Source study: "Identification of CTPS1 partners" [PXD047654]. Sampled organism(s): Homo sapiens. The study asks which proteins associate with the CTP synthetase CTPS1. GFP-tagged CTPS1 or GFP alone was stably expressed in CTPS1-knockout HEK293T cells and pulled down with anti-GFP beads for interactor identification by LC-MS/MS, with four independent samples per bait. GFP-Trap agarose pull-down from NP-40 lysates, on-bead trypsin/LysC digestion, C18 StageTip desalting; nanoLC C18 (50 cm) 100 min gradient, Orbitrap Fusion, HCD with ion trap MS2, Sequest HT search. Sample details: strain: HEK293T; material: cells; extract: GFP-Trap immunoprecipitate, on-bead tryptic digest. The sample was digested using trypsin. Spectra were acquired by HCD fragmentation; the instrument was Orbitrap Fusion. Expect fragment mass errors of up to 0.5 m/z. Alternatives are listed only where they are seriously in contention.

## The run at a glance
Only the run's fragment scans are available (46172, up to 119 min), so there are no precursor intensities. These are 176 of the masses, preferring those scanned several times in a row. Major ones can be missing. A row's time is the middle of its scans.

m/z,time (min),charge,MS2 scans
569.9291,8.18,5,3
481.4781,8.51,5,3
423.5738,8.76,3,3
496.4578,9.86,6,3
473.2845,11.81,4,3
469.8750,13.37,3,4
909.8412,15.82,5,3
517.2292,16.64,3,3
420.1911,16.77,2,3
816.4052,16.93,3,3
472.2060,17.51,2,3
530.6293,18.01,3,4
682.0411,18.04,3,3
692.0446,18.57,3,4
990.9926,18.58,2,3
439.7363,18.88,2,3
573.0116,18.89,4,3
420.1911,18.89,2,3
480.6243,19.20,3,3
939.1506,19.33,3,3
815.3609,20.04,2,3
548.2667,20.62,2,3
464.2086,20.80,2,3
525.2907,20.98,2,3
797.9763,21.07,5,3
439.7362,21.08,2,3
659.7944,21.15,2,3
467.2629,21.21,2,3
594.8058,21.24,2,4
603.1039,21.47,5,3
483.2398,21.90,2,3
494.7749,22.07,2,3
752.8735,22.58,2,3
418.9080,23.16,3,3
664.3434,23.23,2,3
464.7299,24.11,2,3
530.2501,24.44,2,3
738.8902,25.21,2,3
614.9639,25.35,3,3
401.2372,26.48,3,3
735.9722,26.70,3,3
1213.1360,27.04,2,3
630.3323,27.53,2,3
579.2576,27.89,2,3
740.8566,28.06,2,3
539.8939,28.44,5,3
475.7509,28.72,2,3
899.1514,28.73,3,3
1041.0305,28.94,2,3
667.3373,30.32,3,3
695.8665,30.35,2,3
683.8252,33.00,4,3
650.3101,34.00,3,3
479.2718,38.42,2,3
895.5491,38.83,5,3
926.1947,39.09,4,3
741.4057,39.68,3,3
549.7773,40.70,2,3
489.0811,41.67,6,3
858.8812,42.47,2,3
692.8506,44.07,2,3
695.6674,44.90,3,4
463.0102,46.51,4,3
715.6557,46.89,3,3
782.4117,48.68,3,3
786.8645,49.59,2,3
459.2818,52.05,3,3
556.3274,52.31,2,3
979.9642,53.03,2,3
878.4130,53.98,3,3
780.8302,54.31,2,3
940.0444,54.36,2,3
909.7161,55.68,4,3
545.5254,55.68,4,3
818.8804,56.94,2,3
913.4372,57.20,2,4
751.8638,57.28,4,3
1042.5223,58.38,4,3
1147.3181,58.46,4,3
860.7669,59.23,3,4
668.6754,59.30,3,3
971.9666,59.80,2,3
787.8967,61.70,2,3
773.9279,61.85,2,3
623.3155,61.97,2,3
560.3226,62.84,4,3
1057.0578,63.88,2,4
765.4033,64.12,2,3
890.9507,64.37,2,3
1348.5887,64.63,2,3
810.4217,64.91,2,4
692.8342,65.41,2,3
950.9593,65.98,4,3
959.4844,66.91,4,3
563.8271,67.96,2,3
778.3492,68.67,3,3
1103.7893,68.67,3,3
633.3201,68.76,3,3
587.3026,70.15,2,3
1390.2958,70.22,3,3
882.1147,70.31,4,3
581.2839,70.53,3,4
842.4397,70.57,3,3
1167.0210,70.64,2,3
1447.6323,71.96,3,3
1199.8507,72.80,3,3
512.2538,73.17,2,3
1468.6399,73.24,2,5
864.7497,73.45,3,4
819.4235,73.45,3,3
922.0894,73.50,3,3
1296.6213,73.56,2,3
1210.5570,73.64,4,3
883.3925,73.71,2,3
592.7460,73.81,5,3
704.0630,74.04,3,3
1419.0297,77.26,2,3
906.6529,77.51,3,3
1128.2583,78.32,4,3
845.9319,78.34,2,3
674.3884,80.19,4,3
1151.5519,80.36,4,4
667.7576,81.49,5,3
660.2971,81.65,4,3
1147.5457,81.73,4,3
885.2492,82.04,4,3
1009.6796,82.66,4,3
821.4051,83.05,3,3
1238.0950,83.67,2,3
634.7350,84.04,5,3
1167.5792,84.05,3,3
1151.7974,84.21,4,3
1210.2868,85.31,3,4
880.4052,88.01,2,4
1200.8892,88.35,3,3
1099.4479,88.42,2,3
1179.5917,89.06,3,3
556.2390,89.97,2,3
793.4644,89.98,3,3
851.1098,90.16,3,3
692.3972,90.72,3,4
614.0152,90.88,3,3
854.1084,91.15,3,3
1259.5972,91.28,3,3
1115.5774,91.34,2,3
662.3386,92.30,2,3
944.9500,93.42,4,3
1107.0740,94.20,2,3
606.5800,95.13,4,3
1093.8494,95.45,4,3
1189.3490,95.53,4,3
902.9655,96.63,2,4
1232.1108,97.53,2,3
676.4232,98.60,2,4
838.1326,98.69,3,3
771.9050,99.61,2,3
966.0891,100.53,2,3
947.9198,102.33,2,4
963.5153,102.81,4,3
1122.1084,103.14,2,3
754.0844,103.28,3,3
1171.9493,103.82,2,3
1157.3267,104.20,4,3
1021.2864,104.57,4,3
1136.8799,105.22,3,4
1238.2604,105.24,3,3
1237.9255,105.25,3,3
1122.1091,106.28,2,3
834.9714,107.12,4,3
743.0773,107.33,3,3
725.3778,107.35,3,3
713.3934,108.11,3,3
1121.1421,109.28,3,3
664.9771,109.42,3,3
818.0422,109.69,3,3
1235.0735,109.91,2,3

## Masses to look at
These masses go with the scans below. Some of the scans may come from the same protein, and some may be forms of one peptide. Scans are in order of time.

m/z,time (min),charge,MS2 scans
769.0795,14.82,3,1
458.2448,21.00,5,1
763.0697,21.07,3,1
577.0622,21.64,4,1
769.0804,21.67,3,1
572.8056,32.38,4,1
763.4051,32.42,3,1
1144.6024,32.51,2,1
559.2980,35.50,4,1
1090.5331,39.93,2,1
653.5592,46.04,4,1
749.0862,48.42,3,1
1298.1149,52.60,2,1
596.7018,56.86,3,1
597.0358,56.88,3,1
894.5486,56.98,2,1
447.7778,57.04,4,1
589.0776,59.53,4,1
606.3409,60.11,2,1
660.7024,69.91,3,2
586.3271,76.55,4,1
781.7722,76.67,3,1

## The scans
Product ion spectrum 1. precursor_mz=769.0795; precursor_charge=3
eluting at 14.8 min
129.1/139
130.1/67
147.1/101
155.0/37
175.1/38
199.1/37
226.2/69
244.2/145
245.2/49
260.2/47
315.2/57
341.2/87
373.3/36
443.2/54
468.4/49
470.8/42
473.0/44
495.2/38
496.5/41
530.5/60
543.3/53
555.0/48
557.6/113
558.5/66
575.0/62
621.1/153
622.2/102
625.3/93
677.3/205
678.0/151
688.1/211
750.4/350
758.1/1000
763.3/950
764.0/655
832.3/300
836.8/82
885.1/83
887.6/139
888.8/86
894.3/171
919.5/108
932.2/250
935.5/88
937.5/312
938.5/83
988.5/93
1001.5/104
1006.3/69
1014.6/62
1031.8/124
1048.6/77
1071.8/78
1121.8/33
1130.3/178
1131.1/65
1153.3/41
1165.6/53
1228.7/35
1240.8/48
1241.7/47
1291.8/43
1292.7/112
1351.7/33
Identified fragments: 147.1 [y1], 260.2 [y2], 887.6 [y7], 1240.8 [y10], 621.1 [y10 2+], 832.3 [y14 2+], 932.2 [y16 2+], 1031.8 [y18 2+], 688.1 [y18 3+], 244.2 [b2], 315.2 [b3], 443.2 [b4], 129.1 [y1-H2O], 226.2 [b2-H2O], 625.3 [b6-H2O], 935.5 [b9-NH3], 1048.6 [b10-NH3], 1014.6 [b18-H2O 2+], 677.3 [y11 2+ or b18-NH3 3+]
First choice: QDAQSLHGDIPQKQREITLK
Estimated confidence: 99%
Source protein: Nucleolar RNA helicase 2 (DDX21, Q9NR30)

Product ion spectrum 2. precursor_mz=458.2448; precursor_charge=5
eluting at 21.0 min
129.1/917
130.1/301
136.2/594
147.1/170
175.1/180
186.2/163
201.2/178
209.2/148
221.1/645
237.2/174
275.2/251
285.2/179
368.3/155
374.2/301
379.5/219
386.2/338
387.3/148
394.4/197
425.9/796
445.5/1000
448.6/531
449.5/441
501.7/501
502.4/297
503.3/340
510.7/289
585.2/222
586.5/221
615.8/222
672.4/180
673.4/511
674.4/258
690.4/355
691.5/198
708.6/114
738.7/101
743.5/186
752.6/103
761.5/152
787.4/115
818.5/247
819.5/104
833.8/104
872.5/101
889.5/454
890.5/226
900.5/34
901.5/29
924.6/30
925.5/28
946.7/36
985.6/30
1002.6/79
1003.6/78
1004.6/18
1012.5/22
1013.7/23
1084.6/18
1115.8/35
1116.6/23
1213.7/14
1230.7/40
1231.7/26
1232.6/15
Identified fragments: 147.1 [y1], 690.4 [y7], 818.5 [y8], 889.5 [y9], 445.5 [y9 2+], 1002.6 [y10], 1115.8 [y11], 1230.7 [y12], 615.8 [y12 2+], 708.6 [y14 2+], 833.8 [y16 2+], 386.2 [b3], 872.5 [b7], 129.1 [y1-H2O], 186.2 [y2-H2O], 672.4 [y7-H2O], 673.4 [y7-NH3], 985.6 [y10-NH3], 368.3 [b3-H2O], 221.1 [a2], 501.7 [y10 2+ or y15 3+], 136.2 [Y immonium], 674.4 [y7-NH3 isotope], 691.5 [y7 isotope], 819.5 [y8 isotope], 890.5 [y9 isotope], 1116.6 [y11 isotope], 1231.7 [y12 isotope]
First choice: TFHHVYSGKDLIAQARTGTGK
Estimated confidence: 99%
Source protein: Nucleolar RNA helicase 2 (DDX21, Q9NR30)

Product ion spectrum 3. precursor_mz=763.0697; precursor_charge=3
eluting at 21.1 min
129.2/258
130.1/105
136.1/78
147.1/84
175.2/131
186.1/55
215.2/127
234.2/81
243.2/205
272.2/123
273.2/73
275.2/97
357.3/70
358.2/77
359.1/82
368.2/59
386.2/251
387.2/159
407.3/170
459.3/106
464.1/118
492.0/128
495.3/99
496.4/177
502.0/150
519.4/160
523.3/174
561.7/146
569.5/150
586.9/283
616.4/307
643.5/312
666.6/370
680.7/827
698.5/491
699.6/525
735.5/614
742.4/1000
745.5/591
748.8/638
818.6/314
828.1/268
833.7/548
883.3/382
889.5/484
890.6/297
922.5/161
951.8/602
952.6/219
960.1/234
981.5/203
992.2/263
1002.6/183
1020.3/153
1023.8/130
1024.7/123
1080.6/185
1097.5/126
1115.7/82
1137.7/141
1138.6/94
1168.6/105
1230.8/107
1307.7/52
Same neutral mass as scan 2, at another charge and at about the same time. Shared peaks include scan 2's b3, y1, y8, y9, y10, y11, y12 and y16 2+.
Identified fragments: 147.1 [y1], 818.6 [y8], 889.5 [y9], 1002.6 [y10], 1115.7 [y11], 1230.8 [y12], 833.7 [y16 2+], 883.3 [y17 2+], 951.8 [y18 2+], 1020.3 [y19 2+], 386.2 [b3], 523.3 [b4], 586.9 [b10 2+], 643.5 [b11 2+], 735.5 [b13 2+], 992.2 [b18 2+], 129.2 [y1-H2O], 186.1 [y2-H2O], 368.2 [b3-H2O], 358.2 [a3], 495.3 [a4], 502.0 [y10 2+ or y15 3+], 699.6 [b12 2+ or y14-H2O 2+], 136.1 [Y immonium], 890.6 [y9 isotope]
First choice: TFHHVYSGKDLIAQARTGTGK
Estimated confidence: 99%
Source protein: Nucleolar RNA helicase 2 (DDX21, Q9NR30)

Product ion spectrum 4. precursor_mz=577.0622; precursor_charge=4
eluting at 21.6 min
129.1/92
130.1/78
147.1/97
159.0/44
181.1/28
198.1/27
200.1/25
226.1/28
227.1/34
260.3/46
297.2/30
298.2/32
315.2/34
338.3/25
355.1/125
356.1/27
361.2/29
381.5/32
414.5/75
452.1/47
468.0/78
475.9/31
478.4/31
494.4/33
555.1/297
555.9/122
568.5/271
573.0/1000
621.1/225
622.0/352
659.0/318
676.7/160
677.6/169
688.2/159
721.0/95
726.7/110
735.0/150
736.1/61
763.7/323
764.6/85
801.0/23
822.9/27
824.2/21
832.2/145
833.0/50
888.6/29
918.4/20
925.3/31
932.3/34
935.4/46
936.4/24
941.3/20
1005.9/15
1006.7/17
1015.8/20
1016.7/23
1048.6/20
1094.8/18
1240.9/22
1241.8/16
Same neutral mass as scan 1, in a different charge state, but 7 min later. The peaks in common include scan 1's b3, y1, y2, y10, y10 2+, y14 2+, y16 2+ and y18 3+.
Identified fragments: 147.1 [y1], 260.3 [y2], 361.2 [y3], 181.1 [y3 2+], 1015.8 [y8], 1240.9 [y10], 621.1 [y10 2+], 677.6 [y11 2+], 735.0 [y12 2+], 763.7 [y13 2+], 832.2 [y14 2+], 555.1 [y14 3+], 888.6 [y15 2+], 932.3 [y16 2+], 622.0 [y16 3+], 688.2 [y18 3+], 315.2 [b3], 568.5 [b15 3+], 129.1 [y1-H2O], 226.1 [b2-H2O], 227.1 [b2-NH3], 297.2 [b3-H2O], 298.2 [b3-NH3], 935.4 [b9-NH3], 726.7 [y19 3+ or y12-NH3 2+], 936.4 [b9-NH3 isotope], 1241.8 [y10 isotope]
First choice: QDAQSLHGDIPQKQREITLK
Estimated confidence: 99%
Source protein: Nucleolar RNA helicase 2 (DDX21, Q9NR30)

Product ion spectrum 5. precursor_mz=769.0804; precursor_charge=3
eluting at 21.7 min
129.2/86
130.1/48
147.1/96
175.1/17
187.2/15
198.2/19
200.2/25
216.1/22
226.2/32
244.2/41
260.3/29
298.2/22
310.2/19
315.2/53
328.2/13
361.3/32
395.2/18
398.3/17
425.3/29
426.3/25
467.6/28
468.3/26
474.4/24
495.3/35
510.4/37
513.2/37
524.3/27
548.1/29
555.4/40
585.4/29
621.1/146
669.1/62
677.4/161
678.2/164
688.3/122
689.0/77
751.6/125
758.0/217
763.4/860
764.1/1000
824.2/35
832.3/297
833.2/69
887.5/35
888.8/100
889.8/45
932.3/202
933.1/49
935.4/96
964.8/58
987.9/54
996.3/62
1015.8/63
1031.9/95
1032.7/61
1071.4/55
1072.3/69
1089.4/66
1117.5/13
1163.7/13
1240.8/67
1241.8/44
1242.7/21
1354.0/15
Same neutral mass as scan 4, at another charge and at about the same time. Recurring here: scan 4's y8, y10, y10 2+, y11 2+, y14 2+, y15 2+, y16 2+ and y18 3+.
Identified fragments: 147.1 [y1], 260.3 [y2], 361.3 [y3], 474.4 [y4], 887.5 [y7], 1015.8 [y8], 1240.8 [y10], 621.1 [y10 2+], 1354.0 [y11], 677.4 [y11 2+], 832.3 [y14 2+], 888.8 [y15 2+], 932.3 [y16 2+], 996.3 [y17 2+], 1031.9 [y18 2+], 688.3 [y18 3+], 1089.4 [y19 2+], 244.2 [b2], 315.2 [b3], 129.2 [y1-H2O], 585.4 [y5-H2O], 226.2 [b2-H2O], 298.2 [b3-NH3], 425.3 [b4-H2O], 513.2 [b5-NH3], 935.4 [b9-NH3], 524.3 [b10-H2O 2+], 216.1 [a2], 1241.8 [y10 isotope]
First choice: QDAQSLHGDIPQKQREITLK
Estimated confidence: 99%
Source protein: Nucleolar RNA helicase 2 (DDX21, Q9NR30)

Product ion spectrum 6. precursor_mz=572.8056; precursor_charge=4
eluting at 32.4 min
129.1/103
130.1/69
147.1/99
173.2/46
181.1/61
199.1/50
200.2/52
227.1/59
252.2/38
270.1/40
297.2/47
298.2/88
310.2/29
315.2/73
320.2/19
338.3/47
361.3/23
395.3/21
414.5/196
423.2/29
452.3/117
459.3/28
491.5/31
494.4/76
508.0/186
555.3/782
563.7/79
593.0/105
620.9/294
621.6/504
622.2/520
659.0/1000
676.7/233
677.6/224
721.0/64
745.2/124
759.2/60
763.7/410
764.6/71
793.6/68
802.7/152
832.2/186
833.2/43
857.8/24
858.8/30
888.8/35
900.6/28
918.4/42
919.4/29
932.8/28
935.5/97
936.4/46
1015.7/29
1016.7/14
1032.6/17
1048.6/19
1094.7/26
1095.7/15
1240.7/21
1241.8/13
Relative to scan 1, this peptide measures about 17.02 Da lighter. The peaks in common include scan 1's y1, y10, y10 2+ and y14 2+. Moved by the same mass: scan 1's b2 to 227.1, b3 to 298.2.
Identified fragments: 147.1 [y1], 361.3 [y3], 1015.7 [y8], 1240.7 [y10], 620.9 [y10 2+], 414.5 [y10 3+], 452.3 [y11 3+], 763.7 [y13 2+], 832.2 [y14 2+], 555.3 [y14 3+], 888.8 [y15 2+], 593.0 [y15 3+], 227.1 [b2], 298.2 [b3], 935.5 [b9], 1048.6 [b10], 129.1 [y1-H2O], 918.4 [b9-NH3], 199.1 [a2], 270.1 [a3], 919.4 [b9-NH3 isotope], 936.4 [b9 isotope], 1016.7 [y8 isotope], 1241.8 [y10 isotope]
First choice: [Gln->pyro-Glu]-QDAQSLHGDIPQKQREITLK
Estimated confidence: 99%
Source protein: Nucleolar RNA helicase 2 (DDX21, Q9NR30)

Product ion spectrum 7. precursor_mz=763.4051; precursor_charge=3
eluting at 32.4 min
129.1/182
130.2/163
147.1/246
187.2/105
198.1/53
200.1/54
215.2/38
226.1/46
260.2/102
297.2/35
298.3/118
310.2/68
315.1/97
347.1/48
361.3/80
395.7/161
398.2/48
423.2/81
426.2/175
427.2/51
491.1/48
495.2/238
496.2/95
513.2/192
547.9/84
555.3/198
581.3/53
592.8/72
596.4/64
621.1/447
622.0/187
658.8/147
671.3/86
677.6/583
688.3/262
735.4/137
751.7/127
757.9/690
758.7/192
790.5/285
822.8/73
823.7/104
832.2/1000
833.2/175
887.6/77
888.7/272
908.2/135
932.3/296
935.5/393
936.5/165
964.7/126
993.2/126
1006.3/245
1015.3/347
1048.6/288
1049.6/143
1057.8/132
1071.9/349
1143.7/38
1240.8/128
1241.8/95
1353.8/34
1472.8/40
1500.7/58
Same neutral mass as scan 6, at another charge and at about the same time. Shared peaks include that scan's y1, y3, y10, y10 2+, y14 2+, y14 3+, y15 2+ and y15 3+.
Identified fragments: 147.1 [y1], 260.2 [y2], 361.3 [y3], 887.6 [y7], 1143.7 [y9], 1240.8 [y10], 621.1 [y10 2+], 1353.8 [y11], 677.6 [y11 2+], 832.2 [y14 2+], 555.3 [y14 3+], 888.7 [y15 2+], 592.8 [y15 3+], 932.3 [y16 2+], 688.3 [y18 3+], 426.2 [b4], 513.2 [b5], 935.5 [b9], 1048.6 [b10], 908.2 [b16 2+], 964.7 [b17 2+], 1015.3 [b18 2+], 1071.9 [b19 2+], 129.1 [y1-H2O], 495.2 [b5-H2O], 398.2 [a4], 735.4 [a7 or y12 2+], 757.9 [p-H2O 3+], 427.2 [b4 isotope], 936.5 [b9 isotope], 1049.6 [b10 isotope], 1241.8 [y10 isotope]
First choice: [Gln->pyro-Glu]-QDAQSLHGDIPQKQREITLK
Estimated confidence: 99%
Source protein: Nucleolar RNA helicase 2 (DDX21, Q9NR30)

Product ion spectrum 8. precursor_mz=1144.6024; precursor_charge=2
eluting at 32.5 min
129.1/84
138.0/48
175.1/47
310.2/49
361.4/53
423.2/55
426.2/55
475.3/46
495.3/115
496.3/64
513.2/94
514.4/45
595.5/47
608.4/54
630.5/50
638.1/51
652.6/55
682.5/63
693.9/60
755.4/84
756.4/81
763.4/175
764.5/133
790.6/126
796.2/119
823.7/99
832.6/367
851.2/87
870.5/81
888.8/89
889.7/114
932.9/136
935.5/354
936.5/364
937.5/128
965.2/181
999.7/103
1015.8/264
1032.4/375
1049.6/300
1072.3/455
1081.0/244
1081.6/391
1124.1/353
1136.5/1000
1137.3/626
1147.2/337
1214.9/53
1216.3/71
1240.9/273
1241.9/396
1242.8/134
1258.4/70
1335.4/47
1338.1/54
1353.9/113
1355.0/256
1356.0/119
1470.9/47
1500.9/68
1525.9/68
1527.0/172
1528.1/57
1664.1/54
The same neutral mass as scan 6, at another charge and at about the same time. Shared peaks include scan 6's b9, y3, y8, y10 and y15 2+.
Identified fragments: 361.4 [y3], 1015.8 [y8], 1240.9 [y10], 1353.9 [y11], 1525.9 [y13], 888.8 [y15 2+], 426.2 [b4], 513.2 [b5], 763.4 [b7], 935.5 [b9], 129.1 [y1-H2O], 870.5 [y7-NH3], 495.3 [b5-H2O], 608.4 [b6-H2O], 1136.5 [p-NH3 2+]
First choice: [Gln->pyro-Glu]-QDAQSLHGDIPQKQREITLK
Estimated confidence: 90%
Source protein: Nucleolar RNA helicase 2 (DDX21, Q9NR30)

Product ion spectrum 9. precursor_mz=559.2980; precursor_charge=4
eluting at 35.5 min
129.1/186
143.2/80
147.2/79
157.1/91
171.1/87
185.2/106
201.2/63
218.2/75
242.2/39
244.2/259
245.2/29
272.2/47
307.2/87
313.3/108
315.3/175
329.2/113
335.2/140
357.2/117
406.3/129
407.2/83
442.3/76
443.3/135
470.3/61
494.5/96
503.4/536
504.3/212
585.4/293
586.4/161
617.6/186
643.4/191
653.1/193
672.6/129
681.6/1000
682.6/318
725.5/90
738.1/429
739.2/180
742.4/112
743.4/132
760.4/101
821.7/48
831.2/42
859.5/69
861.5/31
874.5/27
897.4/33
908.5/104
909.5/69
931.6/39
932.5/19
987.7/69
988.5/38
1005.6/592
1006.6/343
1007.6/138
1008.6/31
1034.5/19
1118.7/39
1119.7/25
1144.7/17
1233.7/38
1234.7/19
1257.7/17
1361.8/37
Identified fragments: 147.2 [y1], 218.2 [y2], 908.5 [y8], 1005.6 [y9], 503.4 [y9 2+], 1118.7 [y10], 1233.7 [y11], 617.6 [y11 2+], 653.1 [y12 2+], 1361.8 [y13], 681.6 [y13 2+], 738.1 [y14 2+], 831.2 [y16 2+], 874.5 [y17 2+], 931.6 [y18 2+], 185.2 [b2], 272.2 [b3], 760.4 [b8], 129.1 [y1-H2O], 201.2 [y2-NH3], 329.2 [y3-NH3], 585.4 [y5-H2O], 987.7 [y9-H2O], 470.3 [b5-NH3], 643.4 [b7-H2O], 743.4 [b8-NH3], 157.1 [a2], 244.2 [a3 or b5 2+], 909.5 [y8 isotope], 1006.6 [y9 isotope], 1119.7 [y10 isotope], 1234.7 [y11 isotope]
First choice: LASTNSSVLGADLPSSMKEKAK
Estimated confidence: 99%
Source protein: Treacle protein (TCOF1, Q13428)

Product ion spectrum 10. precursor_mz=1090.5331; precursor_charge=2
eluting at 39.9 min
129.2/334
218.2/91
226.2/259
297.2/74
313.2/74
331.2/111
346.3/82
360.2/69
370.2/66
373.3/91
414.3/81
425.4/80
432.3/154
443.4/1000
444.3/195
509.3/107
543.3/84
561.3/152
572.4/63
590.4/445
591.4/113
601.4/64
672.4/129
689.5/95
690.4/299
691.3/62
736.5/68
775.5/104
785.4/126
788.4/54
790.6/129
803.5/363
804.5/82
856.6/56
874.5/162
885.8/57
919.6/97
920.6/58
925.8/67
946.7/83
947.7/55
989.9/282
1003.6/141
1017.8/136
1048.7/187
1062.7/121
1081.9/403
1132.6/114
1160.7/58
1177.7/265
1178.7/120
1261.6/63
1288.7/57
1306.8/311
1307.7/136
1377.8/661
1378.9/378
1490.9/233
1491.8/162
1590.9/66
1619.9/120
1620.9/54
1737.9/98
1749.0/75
Identified fragments: 218.2 [y2], 346.3 [y3], 443.4 [y4], 590.4 [y5], 790.6 [y7], 919.6 [y8], 1048.7 [y9], 1177.7 [y10], 1306.8 [y11], 1377.8 [y12], 1490.9 [y13], 1619.9 [y14], 1749.0 [y15], 925.8 [y16 2+], 989.9 [y17 2+], 331.2 [b3], 432.3 [b4], 561.3 [b5], 690.4 [b6], 803.5 [b7], 874.5 [b8], 1003.6 [b9], 1132.6 [b10], 1261.6 [b11], 1590.9 [b14], 1737.9 [b15], 1017.8 [b18 2+], 129.2 [y1-H2O], 425.4 [y4-H2O], 572.4 [y5-H2O], 1160.7 [y10-NH3], 1288.7 [y11-H2O], 313.2 [b3-H2O], 414.3 [b4-H2O], 543.3 [b5-H2O], 672.4 [b6-H2O], 785.4 [b7-H2O], 856.6 [b8-H2O], 775.5 [a7], 689.5 [y6 or y12 2+], 1081.9 [p-H2O 2+], 444.3 [y4 isotope], 591.4 [y5 isotope], 691.3 [b6 isotope], 804.5 [b7 isotope], 920.6 [y8 isotope], 1178.7 [y10 isotope], 1307.7 [y11 isotope], 1378.9 [y12 isotope], 1620.9 [y14 isotope]
First choice: SDKTEEIAEEEETVFPKAK
Estimated confidence: 99%
Source protein: Nucleolar RNA helicase 2 (DDX21, Q9NR30)

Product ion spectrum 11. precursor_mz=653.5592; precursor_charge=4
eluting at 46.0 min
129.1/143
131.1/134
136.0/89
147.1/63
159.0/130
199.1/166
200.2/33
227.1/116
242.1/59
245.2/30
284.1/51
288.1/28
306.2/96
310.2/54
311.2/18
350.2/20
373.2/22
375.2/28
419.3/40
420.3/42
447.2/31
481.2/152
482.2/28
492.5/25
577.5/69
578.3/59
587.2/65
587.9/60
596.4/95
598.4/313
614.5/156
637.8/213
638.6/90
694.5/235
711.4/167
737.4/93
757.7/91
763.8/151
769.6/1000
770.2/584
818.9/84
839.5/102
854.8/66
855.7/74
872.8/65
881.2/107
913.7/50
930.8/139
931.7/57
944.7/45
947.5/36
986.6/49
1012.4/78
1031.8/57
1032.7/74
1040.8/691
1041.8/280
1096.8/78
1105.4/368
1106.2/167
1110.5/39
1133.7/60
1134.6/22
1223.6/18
Identified fragments: 147.1 [y1], 310.2 [y2], 481.2 [y4], 596.4 [y5], 711.4 [y6], 839.5 [y7], 420.3 [y7 2+], 986.6 [y8], 1133.7 [y9], 881.2 [y14 2+], 930.8 [y15 2+], 1040.8 [y17 2+], 1105.4 [y18 2+], 737.4 [y18 3+], 769.6 [y19 3+], 159.0 [b2], 306.2 [b3], 129.1 [y1-H2O], 288.1 [b3-H2O], 131.1 [a2], 694.5 [y17 3+ or y6-NH3], 136.0 [Y immonium], 482.2 [y4 isotope], 1134.6 [y9 isotope]
First choice: SAM[Oxidation]PEGYVQERTIFFKDDGNYK
Estimated confidence: 99%
Source protein: Green fluorescent protein (GFP, P42212, Aequorea victoria)

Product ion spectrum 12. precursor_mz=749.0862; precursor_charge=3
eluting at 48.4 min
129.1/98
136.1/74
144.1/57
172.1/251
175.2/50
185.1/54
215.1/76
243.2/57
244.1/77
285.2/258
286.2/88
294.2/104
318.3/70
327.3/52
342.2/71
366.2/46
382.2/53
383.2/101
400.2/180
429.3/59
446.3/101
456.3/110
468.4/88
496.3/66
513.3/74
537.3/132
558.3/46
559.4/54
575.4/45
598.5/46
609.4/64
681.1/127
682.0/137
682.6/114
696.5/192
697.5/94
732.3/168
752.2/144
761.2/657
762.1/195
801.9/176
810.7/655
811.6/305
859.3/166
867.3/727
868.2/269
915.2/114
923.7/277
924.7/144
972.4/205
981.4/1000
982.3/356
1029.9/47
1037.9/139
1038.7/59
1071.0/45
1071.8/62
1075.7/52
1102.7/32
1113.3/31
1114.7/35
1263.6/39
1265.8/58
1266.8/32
Identified fragments: 318.3 [y3], 446.3 [y4], 559.4 [y5], 696.5 [y6], 1265.8 [y11], 682.0 [y12 2+], 732.3 [y13 2+], 761.2 [y14 2+], 810.7 [y15 2+], 867.3 [y16 2+], 923.7 [y17 2+], 981.4 [y18 2+], 1037.9 [y19 2+], 172.1 [b2], 285.2 [b3], 400.2 [b4], 513.3 [b5], 129.1 [y1-H2O], 429.3 [y4-NH3], 752.2 [y14-H2O 2+], 972.4 [y18-H2O 2+], 382.2 [b4-H2O], 383.2 [b4-NH3], 496.3 [b5-NH3], 609.4 [b6-NH3], 144.1 [a2], 598.5 [a6], 697.5 [y6 isotope], 1266.8 [y11 isotope]
First choice: NGIDILVGTPGRIKDHIQNGK
Estimated confidence: 99%
Source protein: Nucleolar RNA helicase 2 (DDX21, Q9NR30)

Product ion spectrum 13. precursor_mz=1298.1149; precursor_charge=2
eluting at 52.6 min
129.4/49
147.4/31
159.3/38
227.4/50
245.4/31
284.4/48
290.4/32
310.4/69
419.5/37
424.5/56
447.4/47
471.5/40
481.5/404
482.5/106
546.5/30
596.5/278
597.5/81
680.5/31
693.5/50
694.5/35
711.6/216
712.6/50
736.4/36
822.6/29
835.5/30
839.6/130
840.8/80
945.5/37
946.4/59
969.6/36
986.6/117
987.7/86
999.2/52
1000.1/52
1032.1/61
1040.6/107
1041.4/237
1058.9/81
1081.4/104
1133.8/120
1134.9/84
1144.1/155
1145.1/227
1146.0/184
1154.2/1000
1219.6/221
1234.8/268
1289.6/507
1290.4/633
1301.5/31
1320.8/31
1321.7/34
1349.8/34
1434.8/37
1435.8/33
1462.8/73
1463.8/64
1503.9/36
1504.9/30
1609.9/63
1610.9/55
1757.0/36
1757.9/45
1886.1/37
Compared with scan 11, the neutral mass is about 15.99 Da lighter. The peaks in common include scan 11's y2, y4, y5, y6, y7, y8, y9 and y17 2+. Moved by the same mass: that scan's b3 to 290.4.
Identified fragments: 147.4 [y1], 310.4 [y2], 424.5 [y3], 481.5 [y4], 596.5 [y5], 711.6 [y6], 839.6 [y7], 986.6 [y8], 1133.8 [y9], 1503.9 [y12], 1040.6 [y17 2+], 159.3 [b2], 290.4 [b3], 736.4 [b7], 835.5 [b8], 1349.8 [b12], 1462.8 [b13], 1609.9 [b14], 1757.0 [b15], 129.4 [y1-H2O], 693.5 [y6-H2O], 822.6 [y7-NH3], 969.6 [y8-NH3], 945.5 [b9-H2O], 946.4 [b9-NH3], 1434.8 [a13], 1289.6 [p-H2O 2+], 482.5 [y4 isotope], 597.5 [y5 isotope], 712.6 [y6 isotope], 840.8 [y7 isotope], 987.7 [y8 isotope], 1134.9 [y9 isotope], 1463.8 [b13 isotope], 1504.9 [y12 isotope], 1610.9 [b14 isotope], 1757.9 [b15 isotope]
First choice: SAMPEGYVQERTIFFKDDGNYK
Estimated confidence: 99%
Source protein: Green fluorescent protein (GFP, P42212, Aequorea victoria)

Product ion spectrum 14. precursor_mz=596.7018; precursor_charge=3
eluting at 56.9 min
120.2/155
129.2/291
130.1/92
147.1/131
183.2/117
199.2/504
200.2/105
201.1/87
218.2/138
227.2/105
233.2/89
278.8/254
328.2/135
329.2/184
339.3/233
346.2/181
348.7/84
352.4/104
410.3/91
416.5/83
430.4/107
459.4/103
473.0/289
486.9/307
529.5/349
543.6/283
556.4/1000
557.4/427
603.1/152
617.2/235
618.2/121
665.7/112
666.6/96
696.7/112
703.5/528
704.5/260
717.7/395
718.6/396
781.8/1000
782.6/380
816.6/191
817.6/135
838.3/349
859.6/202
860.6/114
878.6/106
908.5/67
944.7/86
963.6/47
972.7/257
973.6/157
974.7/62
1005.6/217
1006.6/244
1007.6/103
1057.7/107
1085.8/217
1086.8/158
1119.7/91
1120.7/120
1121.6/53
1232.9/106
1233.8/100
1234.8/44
Identified fragments: 147.1 [y1], 218.2 [y2], 346.2 [y3], 459.4 [y4], 556.4 [y5], 278.8 [y5 2+], 703.5 [y6], 352.4 [y6 2+], 816.6 [y7], 963.6 [y8], 717.7 [y13 2+], 781.8 [y14 2+], 838.3 [y15 2+], 227.2 [b2], 972.7 [b9], 486.9 [b9 2+], 1085.8 [b10], 543.6 [b10 2+], 1232.9 [b11], 617.2 [b11 2+], 665.7 [b12 2+], 129.2 [y1-H2O], 199.2 [a2], 120.2 [F immonium], 557.4 [y5 isotope], 704.5 [y6 isotope], 973.6 [b9 isotope], 1086.8 [b10 isotope], 1233.8 [b11 isotope]
First choice: LLKGRGVTFLFPIQAK
Estimated confidence: 99%
Source protein: Nucleolar RNA helicase 2 (DDX21, Q9NR30)

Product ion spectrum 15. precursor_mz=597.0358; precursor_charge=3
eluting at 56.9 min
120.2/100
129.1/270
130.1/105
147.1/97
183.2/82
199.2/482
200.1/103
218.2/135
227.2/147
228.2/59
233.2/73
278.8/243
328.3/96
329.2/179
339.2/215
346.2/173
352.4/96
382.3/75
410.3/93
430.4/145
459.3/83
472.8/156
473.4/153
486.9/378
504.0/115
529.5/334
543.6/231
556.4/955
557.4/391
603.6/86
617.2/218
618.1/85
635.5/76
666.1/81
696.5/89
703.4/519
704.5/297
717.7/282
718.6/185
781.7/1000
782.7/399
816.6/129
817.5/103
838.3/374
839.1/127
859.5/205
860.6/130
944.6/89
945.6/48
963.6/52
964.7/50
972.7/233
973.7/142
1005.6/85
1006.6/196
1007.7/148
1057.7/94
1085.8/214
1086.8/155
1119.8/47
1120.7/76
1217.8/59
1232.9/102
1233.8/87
Identified fragments: 147.1 [y1], 218.2 [y2], 346.2 [y3], 459.3 [y4], 556.4 [y5], 278.8 [y5 2+], 703.4 [y6], 352.4 [y6 2+], 816.6 [y7], 963.6 [y8], 717.7 [y13 2+], 781.7 [y14 2+], 838.3 [y15 2+], 227.2 [b2], 972.7 [b9], 486.9 [b9 2+], 1085.8 [b10], 543.6 [b10 2+], 1232.9 [b11], 617.2 [b11 2+], 129.1 [y1-H2O], 328.3 [y3-H2O], 329.2 [y3-NH3], 199.2 [a2], 696.5 [a7], 120.2 [F immonium], 557.4 [y5 isotope], 704.5 [y6 isotope], 973.7 [b9 isotope], 1086.8 [b10 isotope], 1233.8 [b11 isotope]
First choice: LLKGRGVTFLFPIQAK selected as M+1
Estimated confidence: 99%
Source protein: Nucleolar RNA helicase 2 (DDX21, Q9NR30)

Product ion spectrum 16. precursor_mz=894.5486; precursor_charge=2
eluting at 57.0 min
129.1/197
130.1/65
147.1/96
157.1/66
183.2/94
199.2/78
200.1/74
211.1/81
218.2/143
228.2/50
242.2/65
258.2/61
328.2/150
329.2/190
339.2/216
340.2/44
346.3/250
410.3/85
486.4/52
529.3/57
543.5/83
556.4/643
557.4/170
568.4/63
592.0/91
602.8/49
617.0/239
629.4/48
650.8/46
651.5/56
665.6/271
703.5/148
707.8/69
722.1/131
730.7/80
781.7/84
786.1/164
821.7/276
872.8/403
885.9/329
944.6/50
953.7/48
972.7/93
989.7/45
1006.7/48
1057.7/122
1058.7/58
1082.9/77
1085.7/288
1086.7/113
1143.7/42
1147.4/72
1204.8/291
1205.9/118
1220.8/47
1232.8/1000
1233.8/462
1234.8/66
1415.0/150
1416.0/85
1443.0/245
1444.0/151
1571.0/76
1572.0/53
The same neutral mass as scan 14, at another charge and at about the same time. Recurring here: scan 14's b11 2+, b12 2+, y1, y2, y3, y5, y6 and y14 2+.
Identified fragments: 147.1 [y1], 218.2 [y2], 346.3 [y3], 556.4 [y5], 703.5 [y6], 1220.8 [y11], 781.7 [y14 2+], 568.4 [b5], 972.7 [b9], 1085.7 [b10], 543.5 [b10 2+], 1232.8 [b11], 617.0 [b11 2+], 665.6 [b12 2+], 1443.0 [b13], 722.1 [b13 2+], 1571.0 [b14], 786.1 [b14 2+], 821.7 [b15 2+], 129.1 [y1-H2O], 328.2 [y3-H2O], 329.2 [y3-NH3], 199.2 [a2], 944.6 [a9], 1057.7 [a10], 1204.8 [a11], 1415.0 [a13], 885.9 [p-H2O 2+], 557.4 [y5 isotope], 1086.7 [b10 isotope], 1233.8 [b11 isotope], 1444.0 [b13 isotope], 1572.0 [b14 isotope]
First choice: LLKGRGVTFLFPIQAK
Estimated confidence: 99%
Source protein: Nucleolar RNA helicase 2 (DDX21, Q9NR30)

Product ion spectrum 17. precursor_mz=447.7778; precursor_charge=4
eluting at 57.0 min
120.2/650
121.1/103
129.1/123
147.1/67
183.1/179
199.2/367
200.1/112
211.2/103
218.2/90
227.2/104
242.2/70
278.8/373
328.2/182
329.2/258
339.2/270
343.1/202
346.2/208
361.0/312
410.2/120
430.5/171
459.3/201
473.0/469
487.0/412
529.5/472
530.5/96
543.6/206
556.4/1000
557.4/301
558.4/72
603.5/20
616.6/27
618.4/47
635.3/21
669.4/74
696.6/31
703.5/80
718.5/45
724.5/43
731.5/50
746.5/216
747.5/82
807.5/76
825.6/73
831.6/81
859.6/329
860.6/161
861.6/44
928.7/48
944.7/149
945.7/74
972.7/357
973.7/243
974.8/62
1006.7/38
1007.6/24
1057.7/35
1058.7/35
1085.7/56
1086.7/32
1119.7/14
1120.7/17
The same neutral mass as scan 16, at another charge and at about the same time. Shared peaks include scan 16's b9, b10, b10 2+, y1, y2, y3, y5 and y6.
Identified fragments: 147.1 [y1], 218.2 [y2], 346.2 [y3], 459.3 [y4], 556.4 [y5], 278.8 [y5 2+], 703.5 [y6], 227.2 [b2], 724.5 [b7], 825.6 [b8], 972.7 [b9], 487.0 [b9 2+], 1085.7 [b10], 543.6 [b10 2+], 129.1 [y1-H2O], 328.2 [y3-H2O], 329.2 [y3-NH3], 807.5 [b8-H2O], 199.2 [a2], 696.6 [a7], 120.2 [F immonium], 557.4 [y5 isotope], 973.7 [b9 isotope], 1086.7 [b10 isotope]
First choice: LLKGRGVTFLFPIQAK
Estimated confidence: 99%
Source protein: Nucleolar RNA helicase 2 (DDX21, Q9NR30)

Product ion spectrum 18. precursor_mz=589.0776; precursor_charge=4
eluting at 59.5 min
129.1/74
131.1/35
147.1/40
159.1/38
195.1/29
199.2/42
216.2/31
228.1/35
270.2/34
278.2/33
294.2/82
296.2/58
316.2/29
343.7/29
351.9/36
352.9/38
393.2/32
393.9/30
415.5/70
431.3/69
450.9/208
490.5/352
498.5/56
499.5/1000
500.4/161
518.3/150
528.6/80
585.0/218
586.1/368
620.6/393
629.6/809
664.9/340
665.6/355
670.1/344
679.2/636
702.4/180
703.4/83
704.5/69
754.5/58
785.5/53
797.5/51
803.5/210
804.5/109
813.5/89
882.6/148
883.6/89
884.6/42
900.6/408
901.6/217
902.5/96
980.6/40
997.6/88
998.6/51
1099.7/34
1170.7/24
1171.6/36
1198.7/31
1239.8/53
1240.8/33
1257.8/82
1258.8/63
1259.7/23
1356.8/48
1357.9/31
Identified fragments: 147.1 [y1], 294.2 [y2], 431.3 [y3], 216.2 [y3 2+], 518.3 [y4], 316.2 [y5 2+], 702.4 [y6], 351.9 [y6 2+], 803.5 [y7], 900.6 [y8], 450.9 [y8 2+], 997.6 [y9], 499.5 [y9 2+], 159.1 [b2], 415.5 [b8 2+], 528.6 [b10 2+], 1170.7 [b11], 586.1 [b11 2+], 1257.8 [b12], 629.6 [b12 2+], 1356.8 [b13], 679.2 [b13 2+], 129.1 [y1-H2O], 785.5 [y7-H2O], 882.6 [y8-H2O], 980.6 [y9-NH3], 228.1 [b3-H2O], 1239.8 [b12-H2O], 620.6 [b12-H2O 2+], 670.1 [b13-H2O 2+], 131.1 [a2], 585.0 [p-H2O 4+], 703.4 [y6 isotope], 804.5 [y7 isotope], 883.6 [y8-H2O isotope], 901.6 [y8 isotope], 998.6 [y9 isotope], 1240.8 [b12-H2O isotope], 1258.8 [b12 isotope], 1357.9 [b13 isotope]
First choice: ASSKDAIRLLDSVPPTAISHFK
Estimated confidence: 99%
Source protein: Nucleolar RNA helicase 2 (DDX21, Q9NR30)

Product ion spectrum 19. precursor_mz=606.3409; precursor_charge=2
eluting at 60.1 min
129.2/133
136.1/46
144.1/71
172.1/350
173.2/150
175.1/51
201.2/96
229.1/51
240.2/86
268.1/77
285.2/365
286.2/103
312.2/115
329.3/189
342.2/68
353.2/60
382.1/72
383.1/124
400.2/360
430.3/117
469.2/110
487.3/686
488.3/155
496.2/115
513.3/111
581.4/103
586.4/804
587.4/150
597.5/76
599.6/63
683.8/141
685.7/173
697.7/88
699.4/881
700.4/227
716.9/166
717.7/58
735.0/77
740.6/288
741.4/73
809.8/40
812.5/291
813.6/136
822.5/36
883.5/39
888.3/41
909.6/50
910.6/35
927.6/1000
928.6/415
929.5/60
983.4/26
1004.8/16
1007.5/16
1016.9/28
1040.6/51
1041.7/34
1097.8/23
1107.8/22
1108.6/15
Relative to scan 12, the neutral mass is about 1033.57 Da lighter. Recurring here: scan 12's b2, b3, b4 and b5.
Identified fragments: 175.1 [y1], 329.3 [y3], 430.3 [y4], 487.3 [y5], 586.4 [y6], 699.4 [y7], 812.5 [y8], 927.6 [y9], 1040.6 [y10], 172.1 [b2], 285.2 [b3], 400.2 [b4], 513.3 [b5], 883.5 [b9], 312.2 [y3-NH3], 469.2 [y5-H2O], 909.6 [y9-H2O], 268.1 [b3-NH3], 382.1 [b4-H2O], 383.1 [b4-NH3], 496.2 [b5-NH3], 144.1 [a2], 597.5 [p-H2O 2+], 488.3 [y5 isotope], 587.4 [y6 isotope], 700.4 [y7 isotope], 813.6 [y8 isotope], 928.6 [y9 isotope], 1041.7 [y10 isotope]
First choice: NGIDILVGTPGR
Estimated confidence: 99%
Source protein: Nucleolar RNA helicase 2 (DDX21, Q9NR30) (or a close relative)

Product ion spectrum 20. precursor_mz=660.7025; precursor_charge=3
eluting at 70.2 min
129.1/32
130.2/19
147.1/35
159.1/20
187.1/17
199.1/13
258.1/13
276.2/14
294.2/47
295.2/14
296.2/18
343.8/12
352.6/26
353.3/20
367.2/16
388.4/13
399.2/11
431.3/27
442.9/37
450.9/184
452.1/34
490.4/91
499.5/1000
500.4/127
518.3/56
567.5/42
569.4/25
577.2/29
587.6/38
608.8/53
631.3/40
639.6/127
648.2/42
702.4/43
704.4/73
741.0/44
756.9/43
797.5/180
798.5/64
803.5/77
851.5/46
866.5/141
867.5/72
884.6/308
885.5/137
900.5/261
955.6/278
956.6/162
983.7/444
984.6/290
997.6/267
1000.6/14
Relative to scan 18, this peptide measures about 373.20 Da lighter. The peaks in common include scan 18's y3, y4, y6, y7, y8, y8 2+, y9 and y9 2+. Shifted by that mass, divided by the ion's charge: that scan's b11 to 797.5 (b7 here), b12 to 884.6 (b8 here), b12 2+ to 442.9 (b8 2+ here), b13 to 983.7 (b9 here).
Identified fragments: 147.1 [y1], 294.2 [y2], 431.3 [y3], 518.3 [y4], 702.4 [y6], 803.5 [y7], 900.5 [y8], 450.9 [y8 2+], 997.6 [y9], 499.5 [y9 2+], 187.1 [b2], 569.4 [b5], 797.5 [b7], 884.6 [b8], 442.9 [b8 2+], 983.7 [b9], 639.6 [b12 2+], 129.1 [y1-H2O], 490.4 [y9-H2O 2+], 866.5 [b8-H2O], 159.1 [a2], 955.6 [a9], 798.5 [b7 isotope], 885.5 [b8 isotope], 984.6 [b9 isotope]
First choice: DAIRLLDSVPPTAISHFK
Estimated confidence: 99%
Source protein: Nucleolar RNA helicase 2 (DDX21, Q9NR30)

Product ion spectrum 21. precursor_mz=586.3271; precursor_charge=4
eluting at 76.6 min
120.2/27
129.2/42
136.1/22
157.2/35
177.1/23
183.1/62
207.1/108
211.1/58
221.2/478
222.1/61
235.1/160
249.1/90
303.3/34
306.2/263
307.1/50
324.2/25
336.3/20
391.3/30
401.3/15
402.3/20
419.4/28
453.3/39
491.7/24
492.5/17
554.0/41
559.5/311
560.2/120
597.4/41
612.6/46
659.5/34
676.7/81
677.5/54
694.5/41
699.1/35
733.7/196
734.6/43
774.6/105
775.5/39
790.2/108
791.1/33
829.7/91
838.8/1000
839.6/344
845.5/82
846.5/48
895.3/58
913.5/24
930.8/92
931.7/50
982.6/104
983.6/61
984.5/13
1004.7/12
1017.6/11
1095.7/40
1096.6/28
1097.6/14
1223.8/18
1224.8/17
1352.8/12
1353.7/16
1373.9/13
Identified fragments: 303.3 [y2], 659.5 [y5], 845.5 [y7], 982.6 [y8], 1095.7 [y9], 1223.8 [y10], 612.6 [y10 2+], 1352.8 [y11], 676.7 [y11 2+], 733.7 [y12 2+], 790.2 [y13 2+], 838.8 [y14 2+], 559.5 [y14 3+], 895.3 [y15 2+], 930.8 [y16 2+], 249.1 [b2], 336.3 [b3], 560.2 [b10 2+], 129.2 [y1-H2O], 829.7 [y14-H2O 2+], 221.2 [a2], 120.2 [F immonium], 846.5 [y7 isotope], 983.6 [y8 isotope], 1096.6 [y9 isotope], 1224.8 [y10 isotope]
First choice: TFSFAIPLIEKLHGELQDRK
Estimated confidence: 99%
Source protein: Nucleolar RNA helicase 2 (DDX21, Q9NR30)

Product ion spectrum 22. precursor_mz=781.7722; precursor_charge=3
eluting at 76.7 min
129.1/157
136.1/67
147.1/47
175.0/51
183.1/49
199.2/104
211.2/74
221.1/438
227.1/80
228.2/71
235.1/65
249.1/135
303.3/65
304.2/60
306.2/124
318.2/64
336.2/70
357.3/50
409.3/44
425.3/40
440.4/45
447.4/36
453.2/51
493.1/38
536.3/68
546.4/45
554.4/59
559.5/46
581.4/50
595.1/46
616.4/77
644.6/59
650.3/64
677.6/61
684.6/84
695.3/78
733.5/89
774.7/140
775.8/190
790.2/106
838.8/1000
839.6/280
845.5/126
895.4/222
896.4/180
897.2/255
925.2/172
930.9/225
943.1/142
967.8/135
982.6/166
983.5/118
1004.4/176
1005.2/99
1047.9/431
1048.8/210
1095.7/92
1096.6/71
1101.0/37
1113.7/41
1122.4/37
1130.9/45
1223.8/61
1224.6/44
Identified fragments: 147.1 [y1], 303.3 [y2], 546.4 [y4], 845.5 [y7], 982.6 [y8], 1095.7 [y9], 1223.8 [y10], 733.5 [y12 2+], 790.2 [y13 2+], 838.8 [y14 2+], 895.4 [y15 2+], 930.9 [y16 2+], 1004.4 [y17 2+], 1047.9 [y18 2+], 249.1 [b2], 336.2 [b3], 554.4 [b5], 129.1 [y1-H2O], 318.2 [b3-H2O], 536.3 [b5-H2O], 221.1 [a2], 775.8 [p-H2O 3+], 983.5 [y8 isotope], 1096.6 [y9 isotope], 1224.6 [y10 isotope]
First choice: TFSFAIPLIEKLHGELQDRK selected as M+1
Estimated confidence: 99%
Source protein: Nucleolar RNA helicase 2 (DDX21, Q9NR30)

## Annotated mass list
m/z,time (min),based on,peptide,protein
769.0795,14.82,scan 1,QDAQSLHGDIPQKQREITLK,DDX21
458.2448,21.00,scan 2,TFHHVYSGKDLIAQARTGTGK,DDX21
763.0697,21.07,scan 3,TFHHVYSGKDLIAQARTGTGK,DDX21
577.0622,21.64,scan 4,QDAQSLHGDIPQKQREITLK,DDX21
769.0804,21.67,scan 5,QDAQSLHGDIPQKQREITLK,DDX21
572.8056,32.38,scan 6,[Gln->pyro-Glu]-QDAQSLHGDIPQKQREITLK,DDX21
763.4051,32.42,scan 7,[Gln->pyro-Glu]-QDAQSLHGDIPQKQREITLK,DDX21
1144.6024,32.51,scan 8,[Gln->pyro-Glu]-QDAQSLHGDIPQKQREITLK,DDX21
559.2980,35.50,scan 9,LASTNSSVLGADLPSSMKEKAK,TCOF1
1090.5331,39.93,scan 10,SDKTEEIAEEEETVFPKAK,DDX21
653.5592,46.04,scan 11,SAM[Oxidation]PEGYVQERTIFFKDDGNYK,GFP
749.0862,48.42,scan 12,NGIDILVGTPGRIKDHIQNGK,DDX21
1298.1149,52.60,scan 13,SAMPEGYVQERTIFFKDDGNYK,GFP
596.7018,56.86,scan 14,LLKGRGVTFLFPIQAK,DDX21
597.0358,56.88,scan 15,LLKGRGVTFLFPIQAK selected as M+1,DDX21
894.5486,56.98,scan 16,LLKGRGVTFLFPIQAK,DDX21
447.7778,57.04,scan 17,LLKGRGVTFLFPIQAK,DDX21
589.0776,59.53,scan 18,ASSKDAIRLLDSVPPTAISHFK,DDX21
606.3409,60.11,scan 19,NGIDILVGTPGR,DDX21 (or a close relative)
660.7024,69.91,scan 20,DAIRLLDSVPPTAISHFK,DDX21
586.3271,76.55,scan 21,TFSFAIPLIEKLHGELQDRK,DDX21
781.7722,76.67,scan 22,TFSFAIPLIEKLHGELQDRK selected as M+1,DDX21

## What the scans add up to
- Scans 1, 2, 3, 4, 5, 6, 7, 8, 10, 12, 14, 15, 16, 17, 18, 19, 20, 21 and 22: 9 peptides of Nucleolar RNA helicase 2 (DDX21, Q9NR30). These scans cover residues 38-56, 200-256, 307-327, 462-481 and 574-595 of its 783 residues. 1 of the peptides could also come from a close relative.